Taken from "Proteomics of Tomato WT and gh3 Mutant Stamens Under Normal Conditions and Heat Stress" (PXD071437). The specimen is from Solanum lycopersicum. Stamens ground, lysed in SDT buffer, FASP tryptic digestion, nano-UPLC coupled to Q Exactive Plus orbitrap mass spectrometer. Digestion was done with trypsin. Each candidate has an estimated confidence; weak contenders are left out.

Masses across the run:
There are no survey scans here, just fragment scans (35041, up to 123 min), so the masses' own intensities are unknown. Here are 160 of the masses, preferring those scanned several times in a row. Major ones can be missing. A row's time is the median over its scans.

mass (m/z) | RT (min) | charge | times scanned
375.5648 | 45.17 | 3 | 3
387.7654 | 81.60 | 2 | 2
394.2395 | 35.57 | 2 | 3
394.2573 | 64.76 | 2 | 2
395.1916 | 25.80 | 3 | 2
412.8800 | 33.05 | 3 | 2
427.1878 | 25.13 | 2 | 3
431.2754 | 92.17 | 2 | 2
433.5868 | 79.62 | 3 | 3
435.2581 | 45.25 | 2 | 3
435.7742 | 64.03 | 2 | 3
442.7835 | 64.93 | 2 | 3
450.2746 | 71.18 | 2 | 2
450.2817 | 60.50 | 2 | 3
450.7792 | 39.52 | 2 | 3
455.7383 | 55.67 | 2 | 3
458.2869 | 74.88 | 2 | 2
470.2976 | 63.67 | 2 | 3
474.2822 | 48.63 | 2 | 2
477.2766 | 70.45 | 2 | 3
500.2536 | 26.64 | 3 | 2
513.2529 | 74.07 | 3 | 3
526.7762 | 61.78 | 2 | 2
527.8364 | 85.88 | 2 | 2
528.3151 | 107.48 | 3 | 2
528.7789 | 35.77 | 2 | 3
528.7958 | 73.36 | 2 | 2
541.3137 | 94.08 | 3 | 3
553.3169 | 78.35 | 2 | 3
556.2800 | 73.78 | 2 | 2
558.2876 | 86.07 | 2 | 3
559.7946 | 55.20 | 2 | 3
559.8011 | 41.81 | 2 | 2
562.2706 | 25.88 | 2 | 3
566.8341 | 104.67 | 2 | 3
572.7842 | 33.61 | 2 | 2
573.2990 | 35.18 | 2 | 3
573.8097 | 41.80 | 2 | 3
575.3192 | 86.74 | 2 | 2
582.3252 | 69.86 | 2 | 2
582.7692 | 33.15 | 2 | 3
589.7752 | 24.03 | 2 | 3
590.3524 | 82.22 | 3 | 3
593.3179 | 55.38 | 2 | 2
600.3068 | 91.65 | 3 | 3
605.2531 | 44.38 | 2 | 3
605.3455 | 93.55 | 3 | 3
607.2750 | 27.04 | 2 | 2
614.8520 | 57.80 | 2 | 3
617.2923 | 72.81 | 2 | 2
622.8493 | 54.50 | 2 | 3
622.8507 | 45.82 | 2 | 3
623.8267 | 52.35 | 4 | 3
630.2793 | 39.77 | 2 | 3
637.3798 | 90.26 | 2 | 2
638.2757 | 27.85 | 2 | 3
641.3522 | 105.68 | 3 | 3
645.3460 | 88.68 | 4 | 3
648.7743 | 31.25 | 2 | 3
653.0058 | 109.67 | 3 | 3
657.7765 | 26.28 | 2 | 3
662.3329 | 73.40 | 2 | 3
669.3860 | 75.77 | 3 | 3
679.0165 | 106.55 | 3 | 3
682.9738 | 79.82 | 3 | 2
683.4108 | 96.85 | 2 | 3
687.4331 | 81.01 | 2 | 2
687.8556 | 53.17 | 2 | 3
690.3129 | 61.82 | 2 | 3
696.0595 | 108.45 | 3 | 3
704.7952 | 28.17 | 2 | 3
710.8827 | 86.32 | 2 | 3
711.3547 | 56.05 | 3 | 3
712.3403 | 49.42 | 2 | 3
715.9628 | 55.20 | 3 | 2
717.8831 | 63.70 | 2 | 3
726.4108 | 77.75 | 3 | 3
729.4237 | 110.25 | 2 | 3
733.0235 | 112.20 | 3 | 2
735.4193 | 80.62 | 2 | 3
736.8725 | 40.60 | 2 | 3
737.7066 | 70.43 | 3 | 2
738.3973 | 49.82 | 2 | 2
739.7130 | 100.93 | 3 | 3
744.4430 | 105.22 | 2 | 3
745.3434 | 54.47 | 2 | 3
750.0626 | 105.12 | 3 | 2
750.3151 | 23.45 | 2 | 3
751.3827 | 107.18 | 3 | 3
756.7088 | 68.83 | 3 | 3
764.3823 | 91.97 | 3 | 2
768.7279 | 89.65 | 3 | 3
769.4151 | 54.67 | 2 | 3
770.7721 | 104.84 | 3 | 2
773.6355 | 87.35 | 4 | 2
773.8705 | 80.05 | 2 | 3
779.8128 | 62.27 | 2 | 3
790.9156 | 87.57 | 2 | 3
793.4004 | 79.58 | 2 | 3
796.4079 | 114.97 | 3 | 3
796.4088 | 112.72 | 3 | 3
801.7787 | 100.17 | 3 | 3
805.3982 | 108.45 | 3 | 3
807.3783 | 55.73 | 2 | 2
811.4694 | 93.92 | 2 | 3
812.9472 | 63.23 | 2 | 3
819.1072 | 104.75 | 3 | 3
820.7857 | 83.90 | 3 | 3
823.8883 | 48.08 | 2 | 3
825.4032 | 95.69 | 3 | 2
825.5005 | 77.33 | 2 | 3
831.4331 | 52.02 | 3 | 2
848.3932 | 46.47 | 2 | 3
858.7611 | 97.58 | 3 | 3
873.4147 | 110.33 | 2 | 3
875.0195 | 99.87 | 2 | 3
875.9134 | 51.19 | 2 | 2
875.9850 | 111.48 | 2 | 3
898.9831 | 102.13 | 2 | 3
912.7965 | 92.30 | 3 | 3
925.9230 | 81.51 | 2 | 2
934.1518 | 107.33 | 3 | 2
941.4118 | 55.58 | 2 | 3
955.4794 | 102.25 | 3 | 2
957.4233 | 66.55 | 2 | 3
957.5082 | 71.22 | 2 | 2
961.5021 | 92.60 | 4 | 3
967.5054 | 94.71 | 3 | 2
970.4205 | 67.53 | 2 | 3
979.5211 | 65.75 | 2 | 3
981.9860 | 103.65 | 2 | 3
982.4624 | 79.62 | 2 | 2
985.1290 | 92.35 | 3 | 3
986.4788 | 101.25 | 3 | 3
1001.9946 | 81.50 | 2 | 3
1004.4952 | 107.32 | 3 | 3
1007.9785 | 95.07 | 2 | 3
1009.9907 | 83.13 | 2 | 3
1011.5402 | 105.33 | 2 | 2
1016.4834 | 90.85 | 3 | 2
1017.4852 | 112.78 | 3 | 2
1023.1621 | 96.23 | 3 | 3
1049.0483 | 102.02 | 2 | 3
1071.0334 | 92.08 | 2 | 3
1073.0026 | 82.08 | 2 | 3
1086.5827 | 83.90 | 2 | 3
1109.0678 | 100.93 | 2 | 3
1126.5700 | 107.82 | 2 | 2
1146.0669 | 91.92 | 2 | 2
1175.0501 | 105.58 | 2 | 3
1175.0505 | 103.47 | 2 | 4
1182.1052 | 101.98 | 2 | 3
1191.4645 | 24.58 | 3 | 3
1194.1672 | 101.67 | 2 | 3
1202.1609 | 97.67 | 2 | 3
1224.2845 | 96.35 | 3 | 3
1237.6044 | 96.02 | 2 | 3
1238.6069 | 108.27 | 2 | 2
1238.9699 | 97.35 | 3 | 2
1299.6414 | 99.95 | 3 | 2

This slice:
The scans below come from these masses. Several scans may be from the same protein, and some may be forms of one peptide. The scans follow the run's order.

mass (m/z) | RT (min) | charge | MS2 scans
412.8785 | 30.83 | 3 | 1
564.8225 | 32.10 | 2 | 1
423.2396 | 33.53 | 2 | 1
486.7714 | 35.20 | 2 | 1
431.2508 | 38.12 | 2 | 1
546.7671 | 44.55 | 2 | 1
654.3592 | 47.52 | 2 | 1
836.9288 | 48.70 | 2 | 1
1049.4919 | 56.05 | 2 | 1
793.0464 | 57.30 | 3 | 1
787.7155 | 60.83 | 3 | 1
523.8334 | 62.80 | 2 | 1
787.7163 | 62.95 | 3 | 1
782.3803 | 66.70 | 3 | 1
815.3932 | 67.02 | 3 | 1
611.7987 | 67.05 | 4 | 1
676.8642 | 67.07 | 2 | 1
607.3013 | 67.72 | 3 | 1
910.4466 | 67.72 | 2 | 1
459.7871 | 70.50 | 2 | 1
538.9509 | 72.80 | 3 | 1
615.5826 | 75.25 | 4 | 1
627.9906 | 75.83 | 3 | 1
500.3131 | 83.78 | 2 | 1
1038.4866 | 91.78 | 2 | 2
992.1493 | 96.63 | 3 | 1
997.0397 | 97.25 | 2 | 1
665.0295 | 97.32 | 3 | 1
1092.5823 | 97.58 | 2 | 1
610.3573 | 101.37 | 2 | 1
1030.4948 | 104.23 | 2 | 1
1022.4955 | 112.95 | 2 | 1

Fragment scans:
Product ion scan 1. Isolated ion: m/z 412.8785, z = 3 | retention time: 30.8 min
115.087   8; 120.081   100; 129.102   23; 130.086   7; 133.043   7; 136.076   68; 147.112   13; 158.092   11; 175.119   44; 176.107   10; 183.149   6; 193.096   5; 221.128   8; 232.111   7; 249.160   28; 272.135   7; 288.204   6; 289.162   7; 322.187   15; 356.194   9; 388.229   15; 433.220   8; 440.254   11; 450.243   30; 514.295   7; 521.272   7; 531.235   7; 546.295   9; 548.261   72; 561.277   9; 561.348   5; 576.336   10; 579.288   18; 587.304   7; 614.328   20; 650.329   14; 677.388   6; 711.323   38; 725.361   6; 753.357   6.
Fragment ions:
m/z 120.081: F immonium
m/z 175.119: y1
m/z 450.243: y3
m/z 579.288: y4
m/z 322.187: y2
m/z 650.329: y5
m/z 158.092: y1-NH3
m/z 440.254: b4-H2O
m/z 561.277: y4-H2O
m/z 433.220: y3-NH3
m/z 587.304: b5
Match: KVETEAEQFR (confident)
From: ATP synthase subunit b, chloroplastic (atpF, Q2MIB4)

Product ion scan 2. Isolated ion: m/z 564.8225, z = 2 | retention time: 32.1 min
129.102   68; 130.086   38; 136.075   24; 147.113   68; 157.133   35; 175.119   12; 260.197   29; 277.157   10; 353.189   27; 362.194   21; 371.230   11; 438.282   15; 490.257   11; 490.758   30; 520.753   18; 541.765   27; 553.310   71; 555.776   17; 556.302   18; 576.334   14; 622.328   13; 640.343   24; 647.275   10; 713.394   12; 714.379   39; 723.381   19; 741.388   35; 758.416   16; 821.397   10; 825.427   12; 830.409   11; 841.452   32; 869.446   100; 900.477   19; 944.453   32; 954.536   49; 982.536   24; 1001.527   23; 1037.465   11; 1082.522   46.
Fragment ions:
m/z 869.446: b8
m/z 553.310: b5
m/z 147.113: y1
m/z 129.102: y1-H2O
m/z 954.536: a9
m/z 130.086: y1-NH3
m/z 741.388: b7
m/z 841.452: a8
m/z 260.197: y2
m/z 982.536: b9
m/z 640.343: b6
m/z 362.194: b7-H2O++
m/z 723.381: b7-H2O
m/z 438.282: b4
m/z 576.334: y5
m/z 622.328: b6-H2O
m/z 713.394: a7
m/z 371.230: y3-NH3
m/z 277.157: b5++
Match: RAPIDSTQLK (confident)
From: Sugar phosphate transporter domain-containing protein (A0A3Q7IBM9)

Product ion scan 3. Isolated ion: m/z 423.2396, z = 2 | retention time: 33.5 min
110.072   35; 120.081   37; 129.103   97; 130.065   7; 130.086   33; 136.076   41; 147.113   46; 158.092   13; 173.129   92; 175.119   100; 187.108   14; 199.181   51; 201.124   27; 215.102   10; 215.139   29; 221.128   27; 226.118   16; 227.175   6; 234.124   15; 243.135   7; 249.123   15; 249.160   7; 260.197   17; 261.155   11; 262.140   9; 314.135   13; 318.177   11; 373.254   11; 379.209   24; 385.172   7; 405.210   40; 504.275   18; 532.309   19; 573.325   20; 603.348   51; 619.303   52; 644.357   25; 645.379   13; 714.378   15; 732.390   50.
Fragment ions:
m/z 129.103: y1-H2O
m/z 619.303: y6
m/z 199.181: a2
m/z 732.390: y7
m/z 147.113: y1
m/z 405.210: y4
m/z 130.086: y1-NH3
m/z 504.275: y5
m/z 714.378: y7-H2O
m/z 318.177: y3
m/z 261.155: y2
m/z 227.175: b2
Match: ILDVSGNK (confident)
From: Uncharacterized protein (LOC101267980, A0A3Q7GEL0)

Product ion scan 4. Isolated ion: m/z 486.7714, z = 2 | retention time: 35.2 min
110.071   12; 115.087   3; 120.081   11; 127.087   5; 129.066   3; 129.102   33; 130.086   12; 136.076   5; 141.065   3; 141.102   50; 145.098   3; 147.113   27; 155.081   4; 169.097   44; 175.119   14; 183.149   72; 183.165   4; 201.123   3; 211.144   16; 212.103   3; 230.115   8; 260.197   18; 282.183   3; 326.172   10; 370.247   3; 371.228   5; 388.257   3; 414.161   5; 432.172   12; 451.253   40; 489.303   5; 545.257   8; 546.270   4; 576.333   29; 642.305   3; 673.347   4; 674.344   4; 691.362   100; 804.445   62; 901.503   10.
Compared with scan 2, this peptide measures about 156.10 Da lighter. Recurring here: that scan's y1, y2 and y5. Shifted by that mass: scan 2's b4 to 282.183 (b3 here).
Fragment ions:
m/z 691.362: y6
m/z 183.149: int. PI-CO
m/z 804.445: y7
m/z 141.102: a2
m/z 169.097: b2
m/z 451.253: y8++
m/z 129.102: y1-H2O
m/z 576.333: y5
m/z 147.113: y1
m/z 260.197: y2
m/z 211.144: int. PI
m/z 130.086: y1-NH3
m/z 432.172: int. DSTQ
m/z 901.503: y8
m/z 326.172: int. PID
m/z 230.115: int. TQ
m/z 489.303: y4
m/z 371.228: y3-NH3
m/z 674.344: y6-NH3
m/z 673.347: y6-H2O
m/z 370.247: y3-H2O
m/z 212.103: int. TQ-H2O
m/z 282.183: b3
m/z 388.257: y3
Match: APIDSTQLK (confident)
From: Sugar phosphate transporter domain-containing protein (A0A3Q7IBM9)

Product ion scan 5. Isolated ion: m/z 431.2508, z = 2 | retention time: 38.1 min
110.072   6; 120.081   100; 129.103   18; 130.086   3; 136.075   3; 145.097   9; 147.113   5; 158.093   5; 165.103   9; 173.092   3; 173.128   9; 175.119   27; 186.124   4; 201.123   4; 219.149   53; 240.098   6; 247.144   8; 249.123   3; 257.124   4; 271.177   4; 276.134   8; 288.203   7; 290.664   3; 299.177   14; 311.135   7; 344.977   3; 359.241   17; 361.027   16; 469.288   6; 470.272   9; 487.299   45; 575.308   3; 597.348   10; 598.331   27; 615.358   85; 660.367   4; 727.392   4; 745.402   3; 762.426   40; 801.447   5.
Fragment ions:
m/z 120.081: F immonium
m/z 615.358: y5
m/z 219.149: a2
m/z 487.299: y4
m/z 762.426: y6
m/z 175.119: y1
m/z 598.331: y5-NH3
m/z 359.241: y3
m/z 470.272: y4-NH3
m/z 276.134: int. FQ
m/z 247.144: b2
m/z 288.203: y2
m/z 469.288: y4-H2O
m/z 158.093: y1-NH3
m/z 271.177: y2-NH3
m/z 257.124: int. QQ
m/z 745.402: y6-NH3
Match: VFQQALR (confident)
From: ATP synthase subunit b, chloroplastic (atpF, Q2MIB4)

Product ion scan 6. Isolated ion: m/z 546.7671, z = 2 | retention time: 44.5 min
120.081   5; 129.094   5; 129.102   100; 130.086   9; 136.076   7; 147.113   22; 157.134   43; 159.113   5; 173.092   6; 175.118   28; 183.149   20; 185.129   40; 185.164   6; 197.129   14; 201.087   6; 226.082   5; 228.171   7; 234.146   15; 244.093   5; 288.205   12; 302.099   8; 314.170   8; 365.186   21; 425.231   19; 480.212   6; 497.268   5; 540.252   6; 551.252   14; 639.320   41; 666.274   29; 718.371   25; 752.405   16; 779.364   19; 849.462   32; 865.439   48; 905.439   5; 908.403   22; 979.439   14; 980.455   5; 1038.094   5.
Fragment ions:
m/z 129.102: y1-H2O
m/z 157.134: a2
m/z 185.129: b2
m/z 666.274: y6
m/z 908.403: y8
m/z 147.113: y1
m/z 365.186: y3
m/z 779.364: y7
m/z 234.146: y2
m/z 979.439: y9
m/z 551.252: y5
m/z 130.086: y1-NH3
m/z 302.099: int. DAD
m/z 314.170: b3
m/z 480.212: y4
Match: LAEIDADMSK (confident)
From: Uncharacterized protein (LOC101267980, A0A3Q7GEL0)

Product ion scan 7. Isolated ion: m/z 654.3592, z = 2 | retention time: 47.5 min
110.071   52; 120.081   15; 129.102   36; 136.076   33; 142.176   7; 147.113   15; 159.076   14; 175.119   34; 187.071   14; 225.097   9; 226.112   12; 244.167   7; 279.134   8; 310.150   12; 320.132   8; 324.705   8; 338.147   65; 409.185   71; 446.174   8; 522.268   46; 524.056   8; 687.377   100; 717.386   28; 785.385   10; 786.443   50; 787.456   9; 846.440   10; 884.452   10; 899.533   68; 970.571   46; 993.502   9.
Fragment ions:
m/z 687.377: y7
m/z 409.185: b4
m/z 899.533: y9
m/z 338.147: b3
m/z 110.071: H immonium
m/z 786.443: y8
m/z 970.571: y10
m/z 522.268: b5
m/z 175.119: y1
m/z 310.150: a3
m/z 225.097: int. SH
m/z 320.132: b3-H2O
Match: (+42.01)-ASHALVPAAATTR (fairly confident)
From: Uncharacterized protein (A0A3Q7FR78)

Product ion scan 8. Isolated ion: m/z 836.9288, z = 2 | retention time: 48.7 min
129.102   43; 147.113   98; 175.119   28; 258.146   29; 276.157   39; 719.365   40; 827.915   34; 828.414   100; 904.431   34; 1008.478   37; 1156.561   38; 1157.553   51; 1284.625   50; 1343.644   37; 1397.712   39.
Fragment ions:
m/z 828.414: precursor-NH3++
m/z 147.113: y1
m/z 1284.625: b12
m/z 129.102: y1-H2O
m/z 276.157: y2
m/z 1397.712: b13
m/z 1156.561: b11
m/z 258.146: y2-H2O
Match: NSEELRGGAIEQLEK (fairly confident)
From: ATP synthase subunit b, chloroplastic (atpF, Q2MIB4)

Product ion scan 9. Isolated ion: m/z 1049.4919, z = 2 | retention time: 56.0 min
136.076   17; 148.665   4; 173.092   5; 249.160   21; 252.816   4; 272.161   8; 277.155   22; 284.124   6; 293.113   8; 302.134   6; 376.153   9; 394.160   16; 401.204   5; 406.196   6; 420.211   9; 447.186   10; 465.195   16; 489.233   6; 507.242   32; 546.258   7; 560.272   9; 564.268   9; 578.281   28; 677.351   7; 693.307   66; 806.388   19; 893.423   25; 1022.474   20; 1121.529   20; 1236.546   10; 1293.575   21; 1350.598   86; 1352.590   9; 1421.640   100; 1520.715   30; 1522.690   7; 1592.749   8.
Fragment ions:
m/z 1421.640: y15
m/z 1350.598: y14
m/z 693.307: y7
m/z 507.242: b4
m/z 1520.715: y16
m/z 578.281: b5
m/z 893.423: y9
m/z 277.155: b2
m/z 249.160: a2
m/z 1293.575: y13
m/z 1022.474: y10
m/z 1121.529: y11
m/z 806.388: y8
m/z 136.076: Y immonium
m/z 465.195: int. YETA
m/z 394.160: int. YET
m/z 1236.546: y12
m/z 420.211: y4
m/z 560.272: b5-H2O
m/z 376.153: int. YET-H2O
m/z 293.113: int. YE
m/z 272.161: int. TAV
m/z 677.351: b6
m/z 284.124: int. ETA-H2O
m/z 302.134: int. ETA
m/z 489.233: b4-H2O
m/z 406.196: b3
m/z 173.092: int. TA
m/z 401.204: int. ETAV
Match: IYETAVAGGDVESIGESSGEK (confident)
From: Uncharacterized protein (LOC101267980, A0A3Q7GEL0)

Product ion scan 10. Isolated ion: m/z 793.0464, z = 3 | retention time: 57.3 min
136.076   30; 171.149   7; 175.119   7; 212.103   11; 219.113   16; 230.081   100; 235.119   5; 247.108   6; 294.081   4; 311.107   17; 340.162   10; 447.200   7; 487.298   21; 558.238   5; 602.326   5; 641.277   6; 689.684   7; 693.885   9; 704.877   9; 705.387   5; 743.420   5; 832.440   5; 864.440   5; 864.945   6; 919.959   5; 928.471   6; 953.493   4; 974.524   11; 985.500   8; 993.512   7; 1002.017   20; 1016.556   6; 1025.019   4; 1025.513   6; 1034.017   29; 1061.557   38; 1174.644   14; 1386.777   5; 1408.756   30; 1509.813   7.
Fragment ions:
m/z 1061.557: y10
m/z 1408.756: y13
m/z 136.076: Y immonium
m/z 1034.017: y19++
m/z 487.298: y4
m/z 1002.017: y19-CH4SO++
m/z 311.107: b2
m/z 1174.644: y11
m/z 974.524: y9
m/z 212.103: int. PN
m/z 340.162: int. PNQ
m/z 704.877: y13++
m/z 985.500: y18++
m/z 175.119: y1
m/z 689.684: y19+++
m/z 1509.813: y14
m/z 1025.513: y19-NH3++
m/z 247.108: b2-CH4SO
m/z 864.945: y16++ 13C
m/z 928.471: y17++
m/z 602.326: y5
m/z 864.440: y16++
m/z 558.238: int. PNQAM(+15.99)
m/z 235.119: int. PH
m/z 832.440: y16-CH4SO++
m/z 919.959: y17-NH3++
m/z 1025.019: y19-H2O++
m/z 953.493: y18-CH4SO++
Match: YM(+15.99)PNQAM(+15.99)TPHISGTTIDAQLR (confident)
From: Formate dehydrogenase, mitochondrial (fdh, Q5NE18)

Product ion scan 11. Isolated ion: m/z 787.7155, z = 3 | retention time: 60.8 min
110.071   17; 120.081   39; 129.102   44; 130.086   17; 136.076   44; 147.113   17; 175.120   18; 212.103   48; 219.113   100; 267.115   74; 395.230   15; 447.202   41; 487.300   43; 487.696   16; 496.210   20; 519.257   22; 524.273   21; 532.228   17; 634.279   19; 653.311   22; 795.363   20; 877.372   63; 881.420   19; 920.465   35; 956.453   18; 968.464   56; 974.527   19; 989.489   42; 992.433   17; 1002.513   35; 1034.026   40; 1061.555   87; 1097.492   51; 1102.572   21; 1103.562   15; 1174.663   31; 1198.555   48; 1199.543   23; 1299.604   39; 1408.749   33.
Compared with scan 10, this peptide measures about 15.99 Da lighter. The peaks in common include scan 10's y1, y4, y9, y10, y11, y13 and y19++.
Fragment ions:
m/z 1061.555: y10
m/z 267.115: a2
m/z 136.076: Y immonium
m/z 487.300: y4
m/z 1034.026: y19++
m/z 1408.749: y13
m/z 1174.663: y11
m/z 974.527: y9
m/z 175.120: y1
m/z 110.071: H immonium
Match: YMPNQAM(+15.99)TPHISGTTIDAQLR (fairly confident) or YM(+15.99)PNQAMTPHISGTTIDAQLR (doubtful)
From: Formate dehydrogenase, mitochondrial (fdh, Q5NE18)

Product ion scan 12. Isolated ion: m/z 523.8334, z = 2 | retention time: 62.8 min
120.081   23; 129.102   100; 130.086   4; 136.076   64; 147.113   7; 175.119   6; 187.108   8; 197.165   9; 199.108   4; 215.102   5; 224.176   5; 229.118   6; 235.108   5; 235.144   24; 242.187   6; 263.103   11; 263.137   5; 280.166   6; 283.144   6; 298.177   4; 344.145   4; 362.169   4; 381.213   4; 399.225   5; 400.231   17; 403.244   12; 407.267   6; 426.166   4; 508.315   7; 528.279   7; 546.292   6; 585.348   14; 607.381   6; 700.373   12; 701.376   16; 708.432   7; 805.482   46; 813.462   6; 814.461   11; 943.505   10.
Fragment ions:
m/z 129.102: y1-H2O
m/z 805.482: y7
m/z 120.081: F immonium
m/z 403.244: y7++
m/z 147.113: y1
m/z 508.315: y4
m/z 708.432: y6
m/z 607.381: y5
m/z 242.187: b2
m/z 280.166: int. PTV-H2O
m/z 407.267: y3
m/z 546.292: int. PTVTF
m/z 399.225: int. PTVT
m/z 224.176: b2-H2O
m/z 298.177: int. PTV
m/z 130.086: y1-NH3
Match: KIPTVTFLK (confident)
From: Thioredoxin (LOC101245904, A0A3Q7F755)
Probably mixed in: VYFDVEIDGKPAGR [z=3] - y1 175.119, b2 263.137, y4 400.231, y6 585.348, y7 700.373, y8 813.462

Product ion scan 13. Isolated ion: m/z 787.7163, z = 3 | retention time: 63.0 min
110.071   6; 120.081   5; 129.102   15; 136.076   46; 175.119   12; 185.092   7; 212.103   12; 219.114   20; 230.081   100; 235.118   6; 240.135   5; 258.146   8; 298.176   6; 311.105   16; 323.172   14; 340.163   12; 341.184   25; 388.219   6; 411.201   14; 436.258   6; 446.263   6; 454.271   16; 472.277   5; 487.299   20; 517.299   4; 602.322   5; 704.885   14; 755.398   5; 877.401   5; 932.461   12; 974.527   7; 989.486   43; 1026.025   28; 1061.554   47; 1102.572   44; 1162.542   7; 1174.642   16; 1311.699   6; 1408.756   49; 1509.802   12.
Same precursor as scan 11, but 2 min later. A modification may sit on another residue here, which would move the fragments between the two sites. The peaks in common include that scan's y1, y4, y9, y10, y11 and y13.
Fragment ions:
m/z 1408.756: y13
m/z 1061.554: y10
m/z 136.076: Y immonium
m/z 1026.025: y19++
m/z 487.299: y4
m/z 311.105: b2
m/z 1174.642: y11
m/z 411.201: int. PNQA
m/z 704.885: y13++
m/z 175.119: y1
m/z 1509.802: y14
m/z 340.163: int. PNQ
m/z 212.103: int. PN
m/z 258.146: int. ISG
m/z 974.527: y9
m/z 1311.699: y12
m/z 110.071: H immonium
m/z 235.118: int. PH
m/z 602.322: y5
m/z 240.135: int. ISG-H2O
m/z 755.398: y14++
Match: YM(+15.99)PNQAMTPHISGTTIDAQLR (confident)
From: Formate dehydrogenase, mitochondrial (fdh, Q5NE18)

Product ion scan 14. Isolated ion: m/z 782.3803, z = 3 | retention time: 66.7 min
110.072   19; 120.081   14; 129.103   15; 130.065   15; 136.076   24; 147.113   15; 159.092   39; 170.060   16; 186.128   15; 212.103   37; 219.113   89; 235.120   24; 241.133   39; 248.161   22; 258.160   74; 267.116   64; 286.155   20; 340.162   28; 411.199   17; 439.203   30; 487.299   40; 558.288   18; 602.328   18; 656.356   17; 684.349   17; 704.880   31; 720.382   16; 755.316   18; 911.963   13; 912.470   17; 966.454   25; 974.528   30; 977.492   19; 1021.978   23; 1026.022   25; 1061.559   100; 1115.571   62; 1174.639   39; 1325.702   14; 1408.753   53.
Against scan 11, the neutral mass is about 16.01 Da lighter. Shared peaks include that scan's y4, y9, y10, y11 and y13. Shifted by that mass, divided by the ion's charge: that scan's y19++ to 1026.022.
Fragment ions:
m/z 1061.559: y10
m/z 267.116: a2
m/z 1408.753: y13
m/z 487.299: y4
m/z 1174.639: y11
m/z 212.103: int. PN
m/z 704.880: y13++
m/z 974.528: y9
m/z 340.162: int. PNQ
m/z 1026.022: y19++
m/z 136.076: Y immonium
m/z 235.120: int. PH
m/z 977.492: y18++
m/z 110.072: H immonium
m/z 602.328: y5
m/z 656.356: y12++
m/z 684.349: y19+++
m/z 411.199: int. PNQA
m/z 912.470: y17-NH3++ 13C
m/z 911.963: y17-NH3++
Match: YMPNQAMTPHISGTTIDAQLR (fairly confident)
From: Formate dehydrogenase, mitochondrial (fdh, Q5NE18)

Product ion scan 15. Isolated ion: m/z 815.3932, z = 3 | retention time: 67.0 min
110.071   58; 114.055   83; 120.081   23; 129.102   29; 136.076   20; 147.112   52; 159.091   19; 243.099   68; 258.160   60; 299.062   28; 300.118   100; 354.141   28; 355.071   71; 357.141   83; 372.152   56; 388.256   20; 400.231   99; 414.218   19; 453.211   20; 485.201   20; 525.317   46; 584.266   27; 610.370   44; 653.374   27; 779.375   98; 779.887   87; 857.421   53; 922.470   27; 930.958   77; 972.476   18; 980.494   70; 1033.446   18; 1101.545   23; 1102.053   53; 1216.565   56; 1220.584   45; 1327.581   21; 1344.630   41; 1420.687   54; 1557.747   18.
Fragment ions:
m/z 300.118: b3
m/z 779.375: y12++
m/z 114.055: b1
m/z 357.141: b4
m/z 930.958: y15++
m/z 980.494: y16++
m/z 243.099: b2
m/z 110.071: H immonium
m/z 372.152: int. EGGQ
m/z 1420.687: y11
m/z 1102.053: y19++ 13C
m/z 857.421: y14++
m/z 147.112: y1
m/z 525.317: y4
m/z 1220.584: y9
m/z 129.102: y1-H2O
m/z 653.374: y5
m/z 584.266: b6
m/z 120.081: F immonium
m/z 1101.545: y19++
m/z 485.201: b5
m/z 453.211: int. HTVD
m/z 388.256: y3
m/z 159.091: W immonium
m/z 1557.747: y12
Match: (+42.01)-AEGGQVFGVHTVDEWHQHLQK (confident)
From: Thioredoxin (LOC101245904, A0A3Q7F755)

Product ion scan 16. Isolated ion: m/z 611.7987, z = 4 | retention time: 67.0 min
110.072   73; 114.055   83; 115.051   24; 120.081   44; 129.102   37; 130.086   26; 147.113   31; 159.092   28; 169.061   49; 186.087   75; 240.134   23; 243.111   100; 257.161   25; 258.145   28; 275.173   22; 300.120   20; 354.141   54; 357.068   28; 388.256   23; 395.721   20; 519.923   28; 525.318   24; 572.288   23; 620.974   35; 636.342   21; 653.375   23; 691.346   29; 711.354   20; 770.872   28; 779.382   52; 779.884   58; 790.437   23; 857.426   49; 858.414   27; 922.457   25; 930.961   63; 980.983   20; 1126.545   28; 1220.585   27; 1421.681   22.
Same neutral mass as scan 15, in a different charge state and at about the same time. Shared peaks include that scan's y1, y3, y4, y5, y9, y12++, y14++ and y15++.
Fragment ions:
m/z 243.111: int. GGQ
m/z 114.055: b1
m/z 186.087: int. GQ
m/z 110.072: H immonium
m/z 930.961: y15++
m/z 779.884: y12++ 13C
m/z 779.382: y12++
m/z 857.426: y14++
m/z 120.081: F immonium
m/z 129.102: y1-H2O
m/z 620.974: y15+++
m/z 147.113: y1
m/z 519.923: y12+++
m/z 258.145: y2-NH3
m/z 159.092: W immonium
m/z 770.872: y12-NH3++
m/z 1220.585: y9
m/z 130.086: y1-NH3
m/z 257.161: y2-H2O
m/z 922.457: y15-NH3++
m/z 115.051: int. GG
m/z 525.318: y4
m/z 388.256: y3
m/z 790.437: y6
m/z 653.375: y5
m/z 275.173: y2
m/z 636.342: y5-NH3
m/z 300.120: b3
m/z 395.721: y6++
Match: (+42.01)-AEGGQVFGVHTVDEWHQHLQK (confident)
From: Thioredoxin (LOC101245904, A0A3Q7F755)

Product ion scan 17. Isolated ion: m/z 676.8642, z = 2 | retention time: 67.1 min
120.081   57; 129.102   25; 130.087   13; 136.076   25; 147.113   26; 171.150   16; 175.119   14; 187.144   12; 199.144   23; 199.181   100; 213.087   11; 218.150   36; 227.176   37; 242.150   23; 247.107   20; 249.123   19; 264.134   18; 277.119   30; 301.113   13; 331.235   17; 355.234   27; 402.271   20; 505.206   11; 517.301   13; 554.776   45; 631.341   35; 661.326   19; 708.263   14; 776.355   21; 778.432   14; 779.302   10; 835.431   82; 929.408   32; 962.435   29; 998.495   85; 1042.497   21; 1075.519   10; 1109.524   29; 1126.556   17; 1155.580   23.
Fragment ions:
m/z 199.181: a2
m/z 998.495: y9
m/z 835.431: y8
m/z 120.081: F immonium
m/z 554.776: y10-H2O++
m/z 227.176: b2
m/z 218.150: y2
m/z 631.341: y6
m/z 1109.524: y10-NH3
m/z 355.234: b3
m/z 147.113: y1
m/z 136.076: Y immonium
m/z 129.102: y1-H2O
m/z 242.150: int. LQ
m/z 402.271: y4
m/z 1126.556: y10
m/z 331.235: y3
m/z 517.301: y5
m/z 301.113: int. NDA
m/z 130.087: y1-NH3
Match: LLQYGFNDAIAK (confident)
From: Sugar phosphate transporter domain-containing protein (A0A3Q7IBM9)
Probably mixed in: FEIWDTAGQER [z=2] - y1 175.119, b2 277.119, y6 661.326, y7 776.355, y8 962.435, y9 1075.519

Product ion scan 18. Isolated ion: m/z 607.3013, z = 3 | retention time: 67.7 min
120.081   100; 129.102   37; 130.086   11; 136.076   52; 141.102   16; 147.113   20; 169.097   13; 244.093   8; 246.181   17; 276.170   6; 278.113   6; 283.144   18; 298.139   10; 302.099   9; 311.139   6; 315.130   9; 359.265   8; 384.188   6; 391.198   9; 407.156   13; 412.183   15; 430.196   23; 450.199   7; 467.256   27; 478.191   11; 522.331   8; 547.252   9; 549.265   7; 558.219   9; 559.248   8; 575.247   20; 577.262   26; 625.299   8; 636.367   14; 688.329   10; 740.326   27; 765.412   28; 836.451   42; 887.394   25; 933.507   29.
Fragment ions:
m/z 120.081: F immonium
m/z 136.076: Y immonium
m/z 836.451: y7
m/z 129.102: y1-H2O
m/z 933.507: y8
m/z 765.412: y6
m/z 740.326: b6
m/z 467.256: y8++
m/z 887.394: b7
m/z 430.196: int. KGED
m/z 575.247: int. PAENY
m/z 147.113: y1
m/z 283.144: a2
m/z 246.181: y2
m/z 141.102: int. PA-CO
m/z 412.183: int. PAEN
m/z 636.367: y5
m/z 407.156: int. ENY
m/z 169.097: int. PA
m/z 130.086: y1-NH3
m/z 478.191: int. AENY
m/z 298.139: int. PAE
m/z 688.329: int. PAENYI
m/z 315.130: int. AEN
m/z 302.099: int. GED
m/z 391.198: int. NYI
m/z 359.265: y3
m/z 625.299: b5
m/z 522.331: y4
m/z 244.093: int. EN
m/z 278.113: int. NY
m/z 276.170: int. FK
m/z 311.139: b2
Match: YFKGEDFPAENYIVK (confident)
From: Formate dehydrogenase, mitochondrial (fdh, Q5NE18)

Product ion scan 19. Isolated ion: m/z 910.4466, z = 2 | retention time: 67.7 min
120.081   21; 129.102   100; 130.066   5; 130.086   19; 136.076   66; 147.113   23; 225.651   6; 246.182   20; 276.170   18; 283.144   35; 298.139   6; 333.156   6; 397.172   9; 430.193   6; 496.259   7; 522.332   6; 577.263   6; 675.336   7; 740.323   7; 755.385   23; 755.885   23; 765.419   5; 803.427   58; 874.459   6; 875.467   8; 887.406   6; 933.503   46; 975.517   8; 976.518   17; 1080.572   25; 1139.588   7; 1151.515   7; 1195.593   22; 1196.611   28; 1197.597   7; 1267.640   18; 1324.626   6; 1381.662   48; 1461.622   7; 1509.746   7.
The same neutral mass as scan 18, at another charge and at about the same time. Recurring here: scan 18's b6, b7, y1, y2, y4, y6 and y8.
Fragment ions:
m/z 129.102: y1-H2O
m/z 136.076: Y immonium
m/z 1381.662: y12
m/z 933.503: y8
m/z 283.144: a2
m/z 1080.572: y9
m/z 147.113: y1
m/z 755.885: y13++ 13C
m/z 755.385: y13++
m/z 1195.593: y10
m/z 120.081: F immonium
m/z 246.182: y2
m/z 130.086: y1-NH3
m/z 276.170: int. FK
m/z 1461.622: b12
m/z 1509.746: y13
m/z 496.259: b4
m/z 740.323: b6
m/z 430.193: int. KGED
m/z 1324.626: y11
m/z 522.332: y4
m/z 887.406: b7
m/z 298.139: int. PAE
m/z 765.419: y6
Match: YFKGEDFPAENYIVK (confident)
From: Formate dehydrogenase, mitochondrial (fdh, Q5NE18)

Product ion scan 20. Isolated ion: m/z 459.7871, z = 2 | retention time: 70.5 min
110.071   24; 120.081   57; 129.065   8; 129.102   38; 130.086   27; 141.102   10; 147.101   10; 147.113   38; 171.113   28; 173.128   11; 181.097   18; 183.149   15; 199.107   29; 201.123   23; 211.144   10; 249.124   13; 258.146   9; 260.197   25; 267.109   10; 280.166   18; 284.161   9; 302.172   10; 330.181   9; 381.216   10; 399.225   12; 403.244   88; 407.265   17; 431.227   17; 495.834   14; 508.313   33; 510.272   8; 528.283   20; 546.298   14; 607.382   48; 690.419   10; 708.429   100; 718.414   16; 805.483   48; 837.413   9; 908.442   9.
Against scan 12, this peptide measures about 128.09 Da lighter. The peaks in common include that scan's y1, y3, y4, y5, y6, y7 and y7++.
Fragment ions:
m/z 708.429: y6
m/z 403.244: y7++
m/z 120.081: F immonium
m/z 805.483: y7
m/z 607.382: y5
m/z 129.102: y1-H2O
m/z 147.113: y1
m/z 508.313: y4
m/z 199.107: int. PT
m/z 171.113: int. PT-CO
m/z 130.086: y1-NH3
m/z 260.197: y2
m/z 201.123: int. TV
m/z 181.097: int. PT-H2O
m/z 407.265: y3
m/z 183.149: a2
m/z 249.124: int. TF
m/z 399.225: int. PTVT
m/z 173.128: int. TV-CO
m/z 302.172: int. TVT
m/z 690.419: y6-H2O
m/z 211.144: b2
m/z 284.161: int. TVT-H2O
Match: IPTVTFLK (confident)
From: Thioredoxin (LOC101245904, A0A3Q7F755)

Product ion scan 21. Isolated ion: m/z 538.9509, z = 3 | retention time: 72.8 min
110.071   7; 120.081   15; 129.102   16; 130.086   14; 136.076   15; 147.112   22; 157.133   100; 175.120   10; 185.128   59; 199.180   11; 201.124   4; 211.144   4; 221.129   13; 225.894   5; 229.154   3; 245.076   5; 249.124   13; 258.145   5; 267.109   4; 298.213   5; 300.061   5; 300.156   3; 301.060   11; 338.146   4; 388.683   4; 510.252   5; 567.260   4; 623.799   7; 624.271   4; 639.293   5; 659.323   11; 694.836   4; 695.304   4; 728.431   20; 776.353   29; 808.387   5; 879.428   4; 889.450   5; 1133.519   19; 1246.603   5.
Fragment ions:
m/z 157.133: a2
m/z 185.128: b2
m/z 776.353: y6
m/z 147.112: y1
m/z 1133.519: y9
m/z 129.102: y1-H2O
m/z 136.076: Y immonium
m/z 130.086: y1-NH3
m/z 659.323: y11++
m/z 110.071: H immonium
m/z 623.799: y10++
m/z 639.293: y5
m/z 258.145: y2-H2O
m/z 889.450: y7
m/z 298.213: b3
m/z 1246.603: y10
m/z 510.252: y4
m/z 245.076: int. DE
m/z 388.683: y6++
m/z 567.260: y9++
m/z 267.109: int. HE
m/z 338.146: int. HEA
m/z 300.156: int. ALD
Match: ALIALDELHEAYEK (confident)
From: Uncharacterized protein (LOC101267980, A0A3Q7GEL0)

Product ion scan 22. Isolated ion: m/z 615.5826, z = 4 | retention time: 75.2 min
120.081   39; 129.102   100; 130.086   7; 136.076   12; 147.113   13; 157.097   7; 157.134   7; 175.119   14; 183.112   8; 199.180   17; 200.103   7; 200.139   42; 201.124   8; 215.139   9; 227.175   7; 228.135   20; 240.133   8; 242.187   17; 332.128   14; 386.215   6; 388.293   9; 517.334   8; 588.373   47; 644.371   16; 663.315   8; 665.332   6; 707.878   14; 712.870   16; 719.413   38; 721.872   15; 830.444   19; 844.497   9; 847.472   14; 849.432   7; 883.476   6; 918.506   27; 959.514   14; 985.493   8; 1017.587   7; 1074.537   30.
Fragment ions: -
Match: no peptide assigned

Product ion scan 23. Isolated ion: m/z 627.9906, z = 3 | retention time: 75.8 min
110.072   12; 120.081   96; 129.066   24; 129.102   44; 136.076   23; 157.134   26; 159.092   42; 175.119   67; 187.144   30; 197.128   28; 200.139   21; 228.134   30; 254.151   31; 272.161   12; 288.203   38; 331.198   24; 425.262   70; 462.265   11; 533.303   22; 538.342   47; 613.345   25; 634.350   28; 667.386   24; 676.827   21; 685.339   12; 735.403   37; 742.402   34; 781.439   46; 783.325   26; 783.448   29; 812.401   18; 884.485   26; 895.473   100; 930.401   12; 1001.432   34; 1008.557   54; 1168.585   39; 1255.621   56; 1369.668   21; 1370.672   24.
Fragment ions:
m/z 895.473: y7
m/z 425.262: y3
m/z 175.119: y1
m/z 1255.621: y10
m/z 1008.557: y8
m/z 538.342: y4
m/z 781.439: y6
m/z 1168.585: y9
m/z 288.203: y2
m/z 254.151: int. LGT-H2O
m/z 228.134: int. LN
m/z 667.386: y5
m/z 1370.672: y11 13C
m/z 129.066: b2
m/z 1369.668: y11
m/z 676.827: y11-NH3++
m/z 200.139: int. LN-CO
m/z 812.401: y14-NH3++
m/z 110.072: H immonium
m/z 272.161: int. LGT
m/z 685.339: y11++
Match: GALGTLNSC(+57.02)LNNELHLR (confident)
From: ATP synthase subunit b, chloroplastic (atpF, Q2MIB4)

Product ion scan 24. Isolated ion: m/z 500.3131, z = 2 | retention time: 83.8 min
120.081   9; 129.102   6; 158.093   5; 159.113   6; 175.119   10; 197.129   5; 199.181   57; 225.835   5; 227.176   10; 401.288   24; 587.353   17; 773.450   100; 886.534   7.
Fragment ions:
m/z 773.450: y7
m/z 199.181: a2
m/z 401.288: y3
m/z 587.353: y5
m/z 227.176: b2
m/z 175.119: y1
m/z 886.534: y8
m/z 158.093: y1-NH3
Match: IISVADLIR (confident)
From: GTP cyclohydrolase II (ribA, A0A3Q7ERA7)

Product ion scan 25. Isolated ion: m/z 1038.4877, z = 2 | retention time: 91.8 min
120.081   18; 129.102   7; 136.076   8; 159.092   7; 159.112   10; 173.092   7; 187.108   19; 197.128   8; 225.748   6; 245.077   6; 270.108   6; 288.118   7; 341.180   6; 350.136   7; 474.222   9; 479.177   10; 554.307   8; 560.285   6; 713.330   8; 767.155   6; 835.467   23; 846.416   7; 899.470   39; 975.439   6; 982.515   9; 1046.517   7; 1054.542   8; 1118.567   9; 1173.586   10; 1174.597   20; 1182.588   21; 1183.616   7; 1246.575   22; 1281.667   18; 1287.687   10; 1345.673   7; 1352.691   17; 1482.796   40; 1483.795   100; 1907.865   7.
Fragment ions:
m/z 899.470: y7
m/z 1246.575: y10
m/z 1182.588: y10-CH4SO
m/z 187.108: b2
m/z 1281.667: y11-CH4SO
m/z 120.081: F immonium
m/z 1352.691: y12-CH4SO
m/z 159.112: a2
m/z 982.515: y8-CH4SO
m/z 474.222: b5
m/z 713.330: b7-H2O
m/z 554.307: y4
m/z 129.102: y1-H2O
m/z 159.092: W immonium
m/z 1046.517: y8
m/z 1345.673: y11
m/z 288.118: int. ATD
m/z 270.108: int. ATD-H2O
m/z 341.180: b4-H2O
Match: SVATDWAVEAM(+15.99)PTFM(+15.99)FIK (fairly confident)
From: Thioredoxin (LOC101245904, A0A3Q7F755)
Probably mixed in: FSDEIPVISLQGIDDVNGR [z=2] - b3 350.136, b4 479.177, y5 560.285, y11 1173.586, y14 1482.796

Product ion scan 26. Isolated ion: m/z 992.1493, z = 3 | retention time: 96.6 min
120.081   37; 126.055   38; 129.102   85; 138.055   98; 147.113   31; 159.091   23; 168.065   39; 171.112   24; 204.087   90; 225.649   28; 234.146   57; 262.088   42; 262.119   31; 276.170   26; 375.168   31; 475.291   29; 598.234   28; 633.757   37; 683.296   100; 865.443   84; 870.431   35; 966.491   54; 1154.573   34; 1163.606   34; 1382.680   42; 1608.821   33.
Fragment ions: -
Match: no confident match

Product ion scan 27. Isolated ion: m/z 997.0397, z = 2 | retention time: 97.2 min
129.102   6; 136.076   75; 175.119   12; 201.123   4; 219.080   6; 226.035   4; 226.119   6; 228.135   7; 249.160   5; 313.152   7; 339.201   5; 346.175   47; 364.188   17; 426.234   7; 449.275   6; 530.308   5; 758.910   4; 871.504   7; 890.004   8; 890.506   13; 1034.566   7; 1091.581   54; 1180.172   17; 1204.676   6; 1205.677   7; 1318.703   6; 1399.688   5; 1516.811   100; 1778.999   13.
Fragment ions:
m/z 1516.811: y13
m/z 136.076: Y immonium
m/z 1091.581: y9
m/z 346.175: b3-H2O
m/z 364.188: b3
m/z 175.119: y1
m/z 1205.677: y10 13C
m/z 228.135: int. NI
m/z 313.152: int. PTN
m/z 871.504: y7
m/z 1034.566: y8
m/z 426.234: int. LPTN
m/z 1204.676: y10
m/z 1318.703: y11
m/z 530.308: y4
m/z 758.910: y13++
m/z 201.123: b2
Match: LSYLPTNIGYELVNLQR (confident)
From: Uncharacterized protein (LOC101267980, A0A3Q7GEL0)

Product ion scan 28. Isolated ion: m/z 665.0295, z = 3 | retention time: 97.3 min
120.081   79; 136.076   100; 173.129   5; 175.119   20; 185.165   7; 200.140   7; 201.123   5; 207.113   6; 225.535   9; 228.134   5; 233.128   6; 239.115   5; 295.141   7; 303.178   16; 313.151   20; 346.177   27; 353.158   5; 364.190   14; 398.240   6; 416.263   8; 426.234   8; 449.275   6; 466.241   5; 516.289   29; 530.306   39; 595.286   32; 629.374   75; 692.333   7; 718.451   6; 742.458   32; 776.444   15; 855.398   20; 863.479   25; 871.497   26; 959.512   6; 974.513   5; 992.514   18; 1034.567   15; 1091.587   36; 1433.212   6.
Same neutral mass as scan 27, in a different charge state and at about the same time. Recurring here: that scan's b2, b3, y1, y4, y7, y8 and y9.
Fragment ions:
m/z 136.076: Y immonium
m/z 629.374: y5
m/z 530.306: y4
m/z 1091.587: y9
m/z 742.458: y6
m/z 346.177: b3-H2O
m/z 871.497: y7
m/z 313.151: int. PTN
m/z 175.119: y1
m/z 303.178: y2
m/z 1034.567: y8
m/z 364.190: b3
m/z 426.234: int. LPTN
m/z 416.263: y3
m/z 295.141: int. PTN-H2O
m/z 200.140: int. NI-CO
m/z 173.129: a2
m/z 228.134: int. NI
m/z 201.123: b2
Match: LSYLPTNIGYELVNLQR (confident)
From: Uncharacterized protein (LOC101267980, A0A3Q7GEL0)

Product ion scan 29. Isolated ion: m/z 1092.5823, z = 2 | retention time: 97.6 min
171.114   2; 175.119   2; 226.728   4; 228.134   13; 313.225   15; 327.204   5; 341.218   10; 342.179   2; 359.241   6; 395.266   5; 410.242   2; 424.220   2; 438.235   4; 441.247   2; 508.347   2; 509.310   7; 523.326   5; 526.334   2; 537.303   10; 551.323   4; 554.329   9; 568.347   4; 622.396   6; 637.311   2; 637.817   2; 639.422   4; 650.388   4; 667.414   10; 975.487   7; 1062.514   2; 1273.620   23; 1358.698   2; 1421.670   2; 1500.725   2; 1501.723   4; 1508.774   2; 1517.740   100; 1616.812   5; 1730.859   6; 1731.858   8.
Fragment ions:
m/z 313.225: a3
m/z 228.134: b2
m/z 341.218: b3
m/z 1731.858: y14 13C
m/z 1730.859: y14
m/z 1616.812: y13
m/z 551.323: b5-NH3
m/z 568.347: b5
m/z 424.220: y3
Match: LNLINSTYKTLEQLENYK (fairly confident)
From: ATP synthase subunit b, chloroplastic (atpF, Q2MIB4)

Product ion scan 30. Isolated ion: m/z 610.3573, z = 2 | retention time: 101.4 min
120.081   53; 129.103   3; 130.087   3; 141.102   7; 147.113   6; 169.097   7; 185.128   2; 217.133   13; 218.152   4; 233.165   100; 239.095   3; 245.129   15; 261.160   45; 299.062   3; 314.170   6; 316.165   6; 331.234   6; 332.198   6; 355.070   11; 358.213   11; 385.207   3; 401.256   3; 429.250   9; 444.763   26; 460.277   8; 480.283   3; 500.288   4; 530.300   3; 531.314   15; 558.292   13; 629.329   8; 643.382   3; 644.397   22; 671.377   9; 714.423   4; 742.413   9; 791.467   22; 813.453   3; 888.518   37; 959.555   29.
Fragment ions:
m/z 233.165: a2
m/z 120.081: F immonium
m/z 261.160: b2
m/z 888.518: y8
m/z 959.555: y9
m/z 444.763: y8++
m/z 791.467: y7
m/z 644.397: y6
m/z 531.314: y5
m/z 245.129: int. PF
m/z 558.292: int. PFLAE
m/z 217.133: int. PF-CO
m/z 358.213: int. PFL
m/z 429.250: b4
m/z 671.377: int. PFLAEL
m/z 460.277: y4
m/z 169.097: int. AP
m/z 141.102: int. AP-CO
m/z 331.234: y3
m/z 332.198: b3
m/z 314.170: int. LAE
m/z 316.165: int. APF
m/z 147.113: y1
m/z 218.152: y2
m/z 401.256: a4
m/z 129.103: y1-H2O
m/z 385.207: int. AELA
m/z 130.087: y1-NH3
m/z 480.283: y9++
m/z 185.128: int. IA
Match: FIAPFLAELAK (confident)
From: Thioredoxin (LOC101245904, A0A3Q7F755)

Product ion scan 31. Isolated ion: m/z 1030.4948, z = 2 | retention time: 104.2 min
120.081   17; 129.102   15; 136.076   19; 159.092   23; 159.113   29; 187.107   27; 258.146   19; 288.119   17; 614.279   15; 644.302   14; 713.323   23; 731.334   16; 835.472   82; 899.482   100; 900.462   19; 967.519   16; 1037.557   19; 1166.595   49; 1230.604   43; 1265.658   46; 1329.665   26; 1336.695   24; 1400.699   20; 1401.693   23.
Compared with scan 25, the neutral mass is about 15.99 Da lighter. Recurring here: that scan's b2 and y7. Shifted by that mass: scan 25's y10 to 1230.604, y11 to 1329.665.
Fragment ions:
m/z 899.482: y7
m/z 835.472: y7-CH4SO
m/z 1166.595: y10-CH4SO
m/z 1265.658: y11-CH4SO
m/z 1230.604: y10
m/z 159.113: a2
m/z 187.107: b2
m/z 1329.665: y11
m/z 713.323: b7-H2O
m/z 1401.693: y12 13C
m/z 159.092: W immonium
m/z 1400.699: y12
m/z 1037.557: y9-CH4SO
m/z 258.146: b3
m/z 120.081: F immonium
m/z 288.119: int. ATD
m/z 731.334: b7
m/z 129.102: y1-H2O
Match: SVATDWAVEAMPTFM(+15.99)FIK (fairly confident)
From: Thioredoxin (LOC101245904, A0A3Q7F755)

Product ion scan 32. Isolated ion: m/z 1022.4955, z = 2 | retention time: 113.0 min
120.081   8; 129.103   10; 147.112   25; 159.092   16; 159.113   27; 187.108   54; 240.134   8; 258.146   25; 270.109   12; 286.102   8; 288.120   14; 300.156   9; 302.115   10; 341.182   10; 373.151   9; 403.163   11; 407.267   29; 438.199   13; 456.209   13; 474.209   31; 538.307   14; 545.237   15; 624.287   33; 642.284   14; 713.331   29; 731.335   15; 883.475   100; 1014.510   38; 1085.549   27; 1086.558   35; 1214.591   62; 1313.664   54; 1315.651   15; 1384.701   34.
Relative to scan 31, the neutral mass is about 16.00 Da lighter. Shared peaks include that scan's b2, b3 and b7. Shifted by that mass: scan 31's y7 to 883.475, y10 to 1214.591, y11 to 1313.664, y12 to 1384.701.
Fragment ions:
m/z 883.475: y7
m/z 1214.591: y10
m/z 187.108: b2
m/z 1313.664: y11
m/z 1014.510: y8
m/z 1086.558: y9 13C
m/z 1384.701: y12
m/z 624.287: int. PTFMF
m/z 713.331: b7-H2O
m/z 407.267: y3
m/z 159.113: a2
m/z 1085.549: y9
m/z 258.146: b3
m/z 147.112: y1
m/z 159.092: W immonium
m/z 731.335: b7
m/z 538.307: y4
m/z 288.120: int. ATD
m/z 642.284: b6-H2O
m/z 456.209: b5-H2O
m/z 270.109: int. ATD-H2O
m/z 403.163: int. TDW
m/z 129.103: y1-H2O
m/z 302.115: int. DW
m/z 341.182: b4-H2O
m/z 300.156: int. AVE
m/z 373.151: int. DWA
m/z 240.134: b3-H2O
m/z 120.081: F immonium
Match: SVATDWAVEAMPTFMFIK (confident)
From: Thioredoxin (LOC101245904, A0A3Q7F755)

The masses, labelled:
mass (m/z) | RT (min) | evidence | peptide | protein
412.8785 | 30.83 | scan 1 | KVETEAEQFR | atpF
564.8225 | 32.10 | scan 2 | RAPIDSTQLK | Sugar phosphate transporter domain-containing protein (A0A3Q7IBM9)
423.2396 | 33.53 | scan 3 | ILDVSGNK | Uncharacterized protein (A0A3Q7GEL0)
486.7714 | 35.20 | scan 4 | APIDSTQLK | Sugar phosphate transporter domain-containing protein (A0A3Q7IBM9)
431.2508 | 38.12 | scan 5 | VFQQALR | atpF
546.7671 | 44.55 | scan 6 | LAEIDADMSK | Uncharacterized protein (A0A3Q7GEL0)
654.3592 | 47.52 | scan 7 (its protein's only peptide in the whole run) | (+42.01)-ASHALVPAAATTR | Uncharacterized protein (A0A3Q7FR78) (rests on one peptide)
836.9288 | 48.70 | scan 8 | NSEELRGGAIEQLEK | atpF
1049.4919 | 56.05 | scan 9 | IYETAVAGGDVESIGESSGEK | Uncharacterized protein (A0A3Q7GEL0)
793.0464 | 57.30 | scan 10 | YM(+15.99)PNQAM(+15.99)TPHISGTTIDAQLR | fdh
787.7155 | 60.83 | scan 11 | YMPNQAM(+15.99)TPHISGTTIDAQLR (site uncertain) | fdh
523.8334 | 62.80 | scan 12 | KIPTVTFLK | Thioredoxin (A0A3Q7F755)
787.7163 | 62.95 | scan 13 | YM(+15.99)PNQAMTPHISGTTIDAQLR | fdh
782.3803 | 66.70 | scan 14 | YMPNQAMTPHISGTTIDAQLR | fdh
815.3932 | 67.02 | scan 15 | (+42.01)-AEGGQVFGVHTVDEWHQHLQK | Thioredoxin (A0A3Q7F755)
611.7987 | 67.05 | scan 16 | (+42.01)-AEGGQVFGVHTVDEWHQHLQK | Thioredoxin (A0A3Q7F755)
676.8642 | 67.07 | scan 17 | LLQYGFNDAIAK | Sugar phosphate transporter domain-containing protein (A0A3Q7IBM9)
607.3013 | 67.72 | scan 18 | YFKGEDFPAENYIVK | fdh
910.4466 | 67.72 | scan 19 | YFKGEDFPAENYIVK | fdh
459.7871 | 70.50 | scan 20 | IPTVTFLK | Thioredoxin (A0A3Q7F755)
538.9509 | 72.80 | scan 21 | ALIALDELHEAYEK | Uncharacterized protein (A0A3Q7GEL0)
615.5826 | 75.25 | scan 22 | unassigned | -
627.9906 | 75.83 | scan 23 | GALGTLNSC(+57.02)LNNELHLR | atpF
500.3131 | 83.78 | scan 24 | IISVADLIR | ribA
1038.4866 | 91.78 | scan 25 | SVATDWAVEAM(+15.99)PTFM(+15.99)FIK | Thioredoxin (A0A3Q7F755)
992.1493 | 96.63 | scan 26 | unassigned | -
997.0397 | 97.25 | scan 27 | LSYLPTNIGYELVNLQR | Uncharacterized protein (A0A3Q7GEL0)
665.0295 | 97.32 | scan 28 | LSYLPTNIGYELVNLQR | Uncharacterized protein (A0A3Q7GEL0)
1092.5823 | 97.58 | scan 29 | LNLINSTYKTLEQLENYK | atpF
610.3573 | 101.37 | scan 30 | FIAPFLAELAK | Thioredoxin (A0A3Q7F755)
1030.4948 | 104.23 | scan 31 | SVATDWAVEAMPTFM(+15.99)FIK | Thioredoxin (A0A3Q7F755)
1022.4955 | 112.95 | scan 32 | SVATDWAVEAMPTFMFIK | Thioredoxin (A0A3Q7F755)

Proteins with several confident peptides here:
- Scans 1, 5, 8, 23 and 29: 5 peptides of ATP synthase subunit b, chloroplastic (atpF, Q2MIB4). These scans cover residues 66-80, 87-96, 108-125 and 144-167 of its 184 residues.
- Scans 2, 4 and 17: 3 peptides of Sugar phosphate transporter domain-containing protein (A0A3Q7IBM9). These scans cover residues 145-154 and 288-299 of its 393 residues.
- Scans 3, 6, 9, 21, 27 and 28: 5 peptides of Uncharacterized protein (LOC101267980, A0A3Q7GEL0). These scans cover residues 100-109, 152-165, 177-197, 292-299 and 323-339 of its 526 residues.
- Scans 10, 11, 13, 14, 18 and 19: 2 peptides of Formate dehydrogenase, mitochondrial (fdh, Q5NE18). These scans cover residues 326-346 and 358-372 of its 381 residues.
- Scans 12, 15, 16, 20, 25, 30, 31 and 32: 5 peptides of Thioredoxin (LOC101245904, A0A3Q7F755). These scans cover residues 2-22, 44-63 and 71-88 of its 118 residues.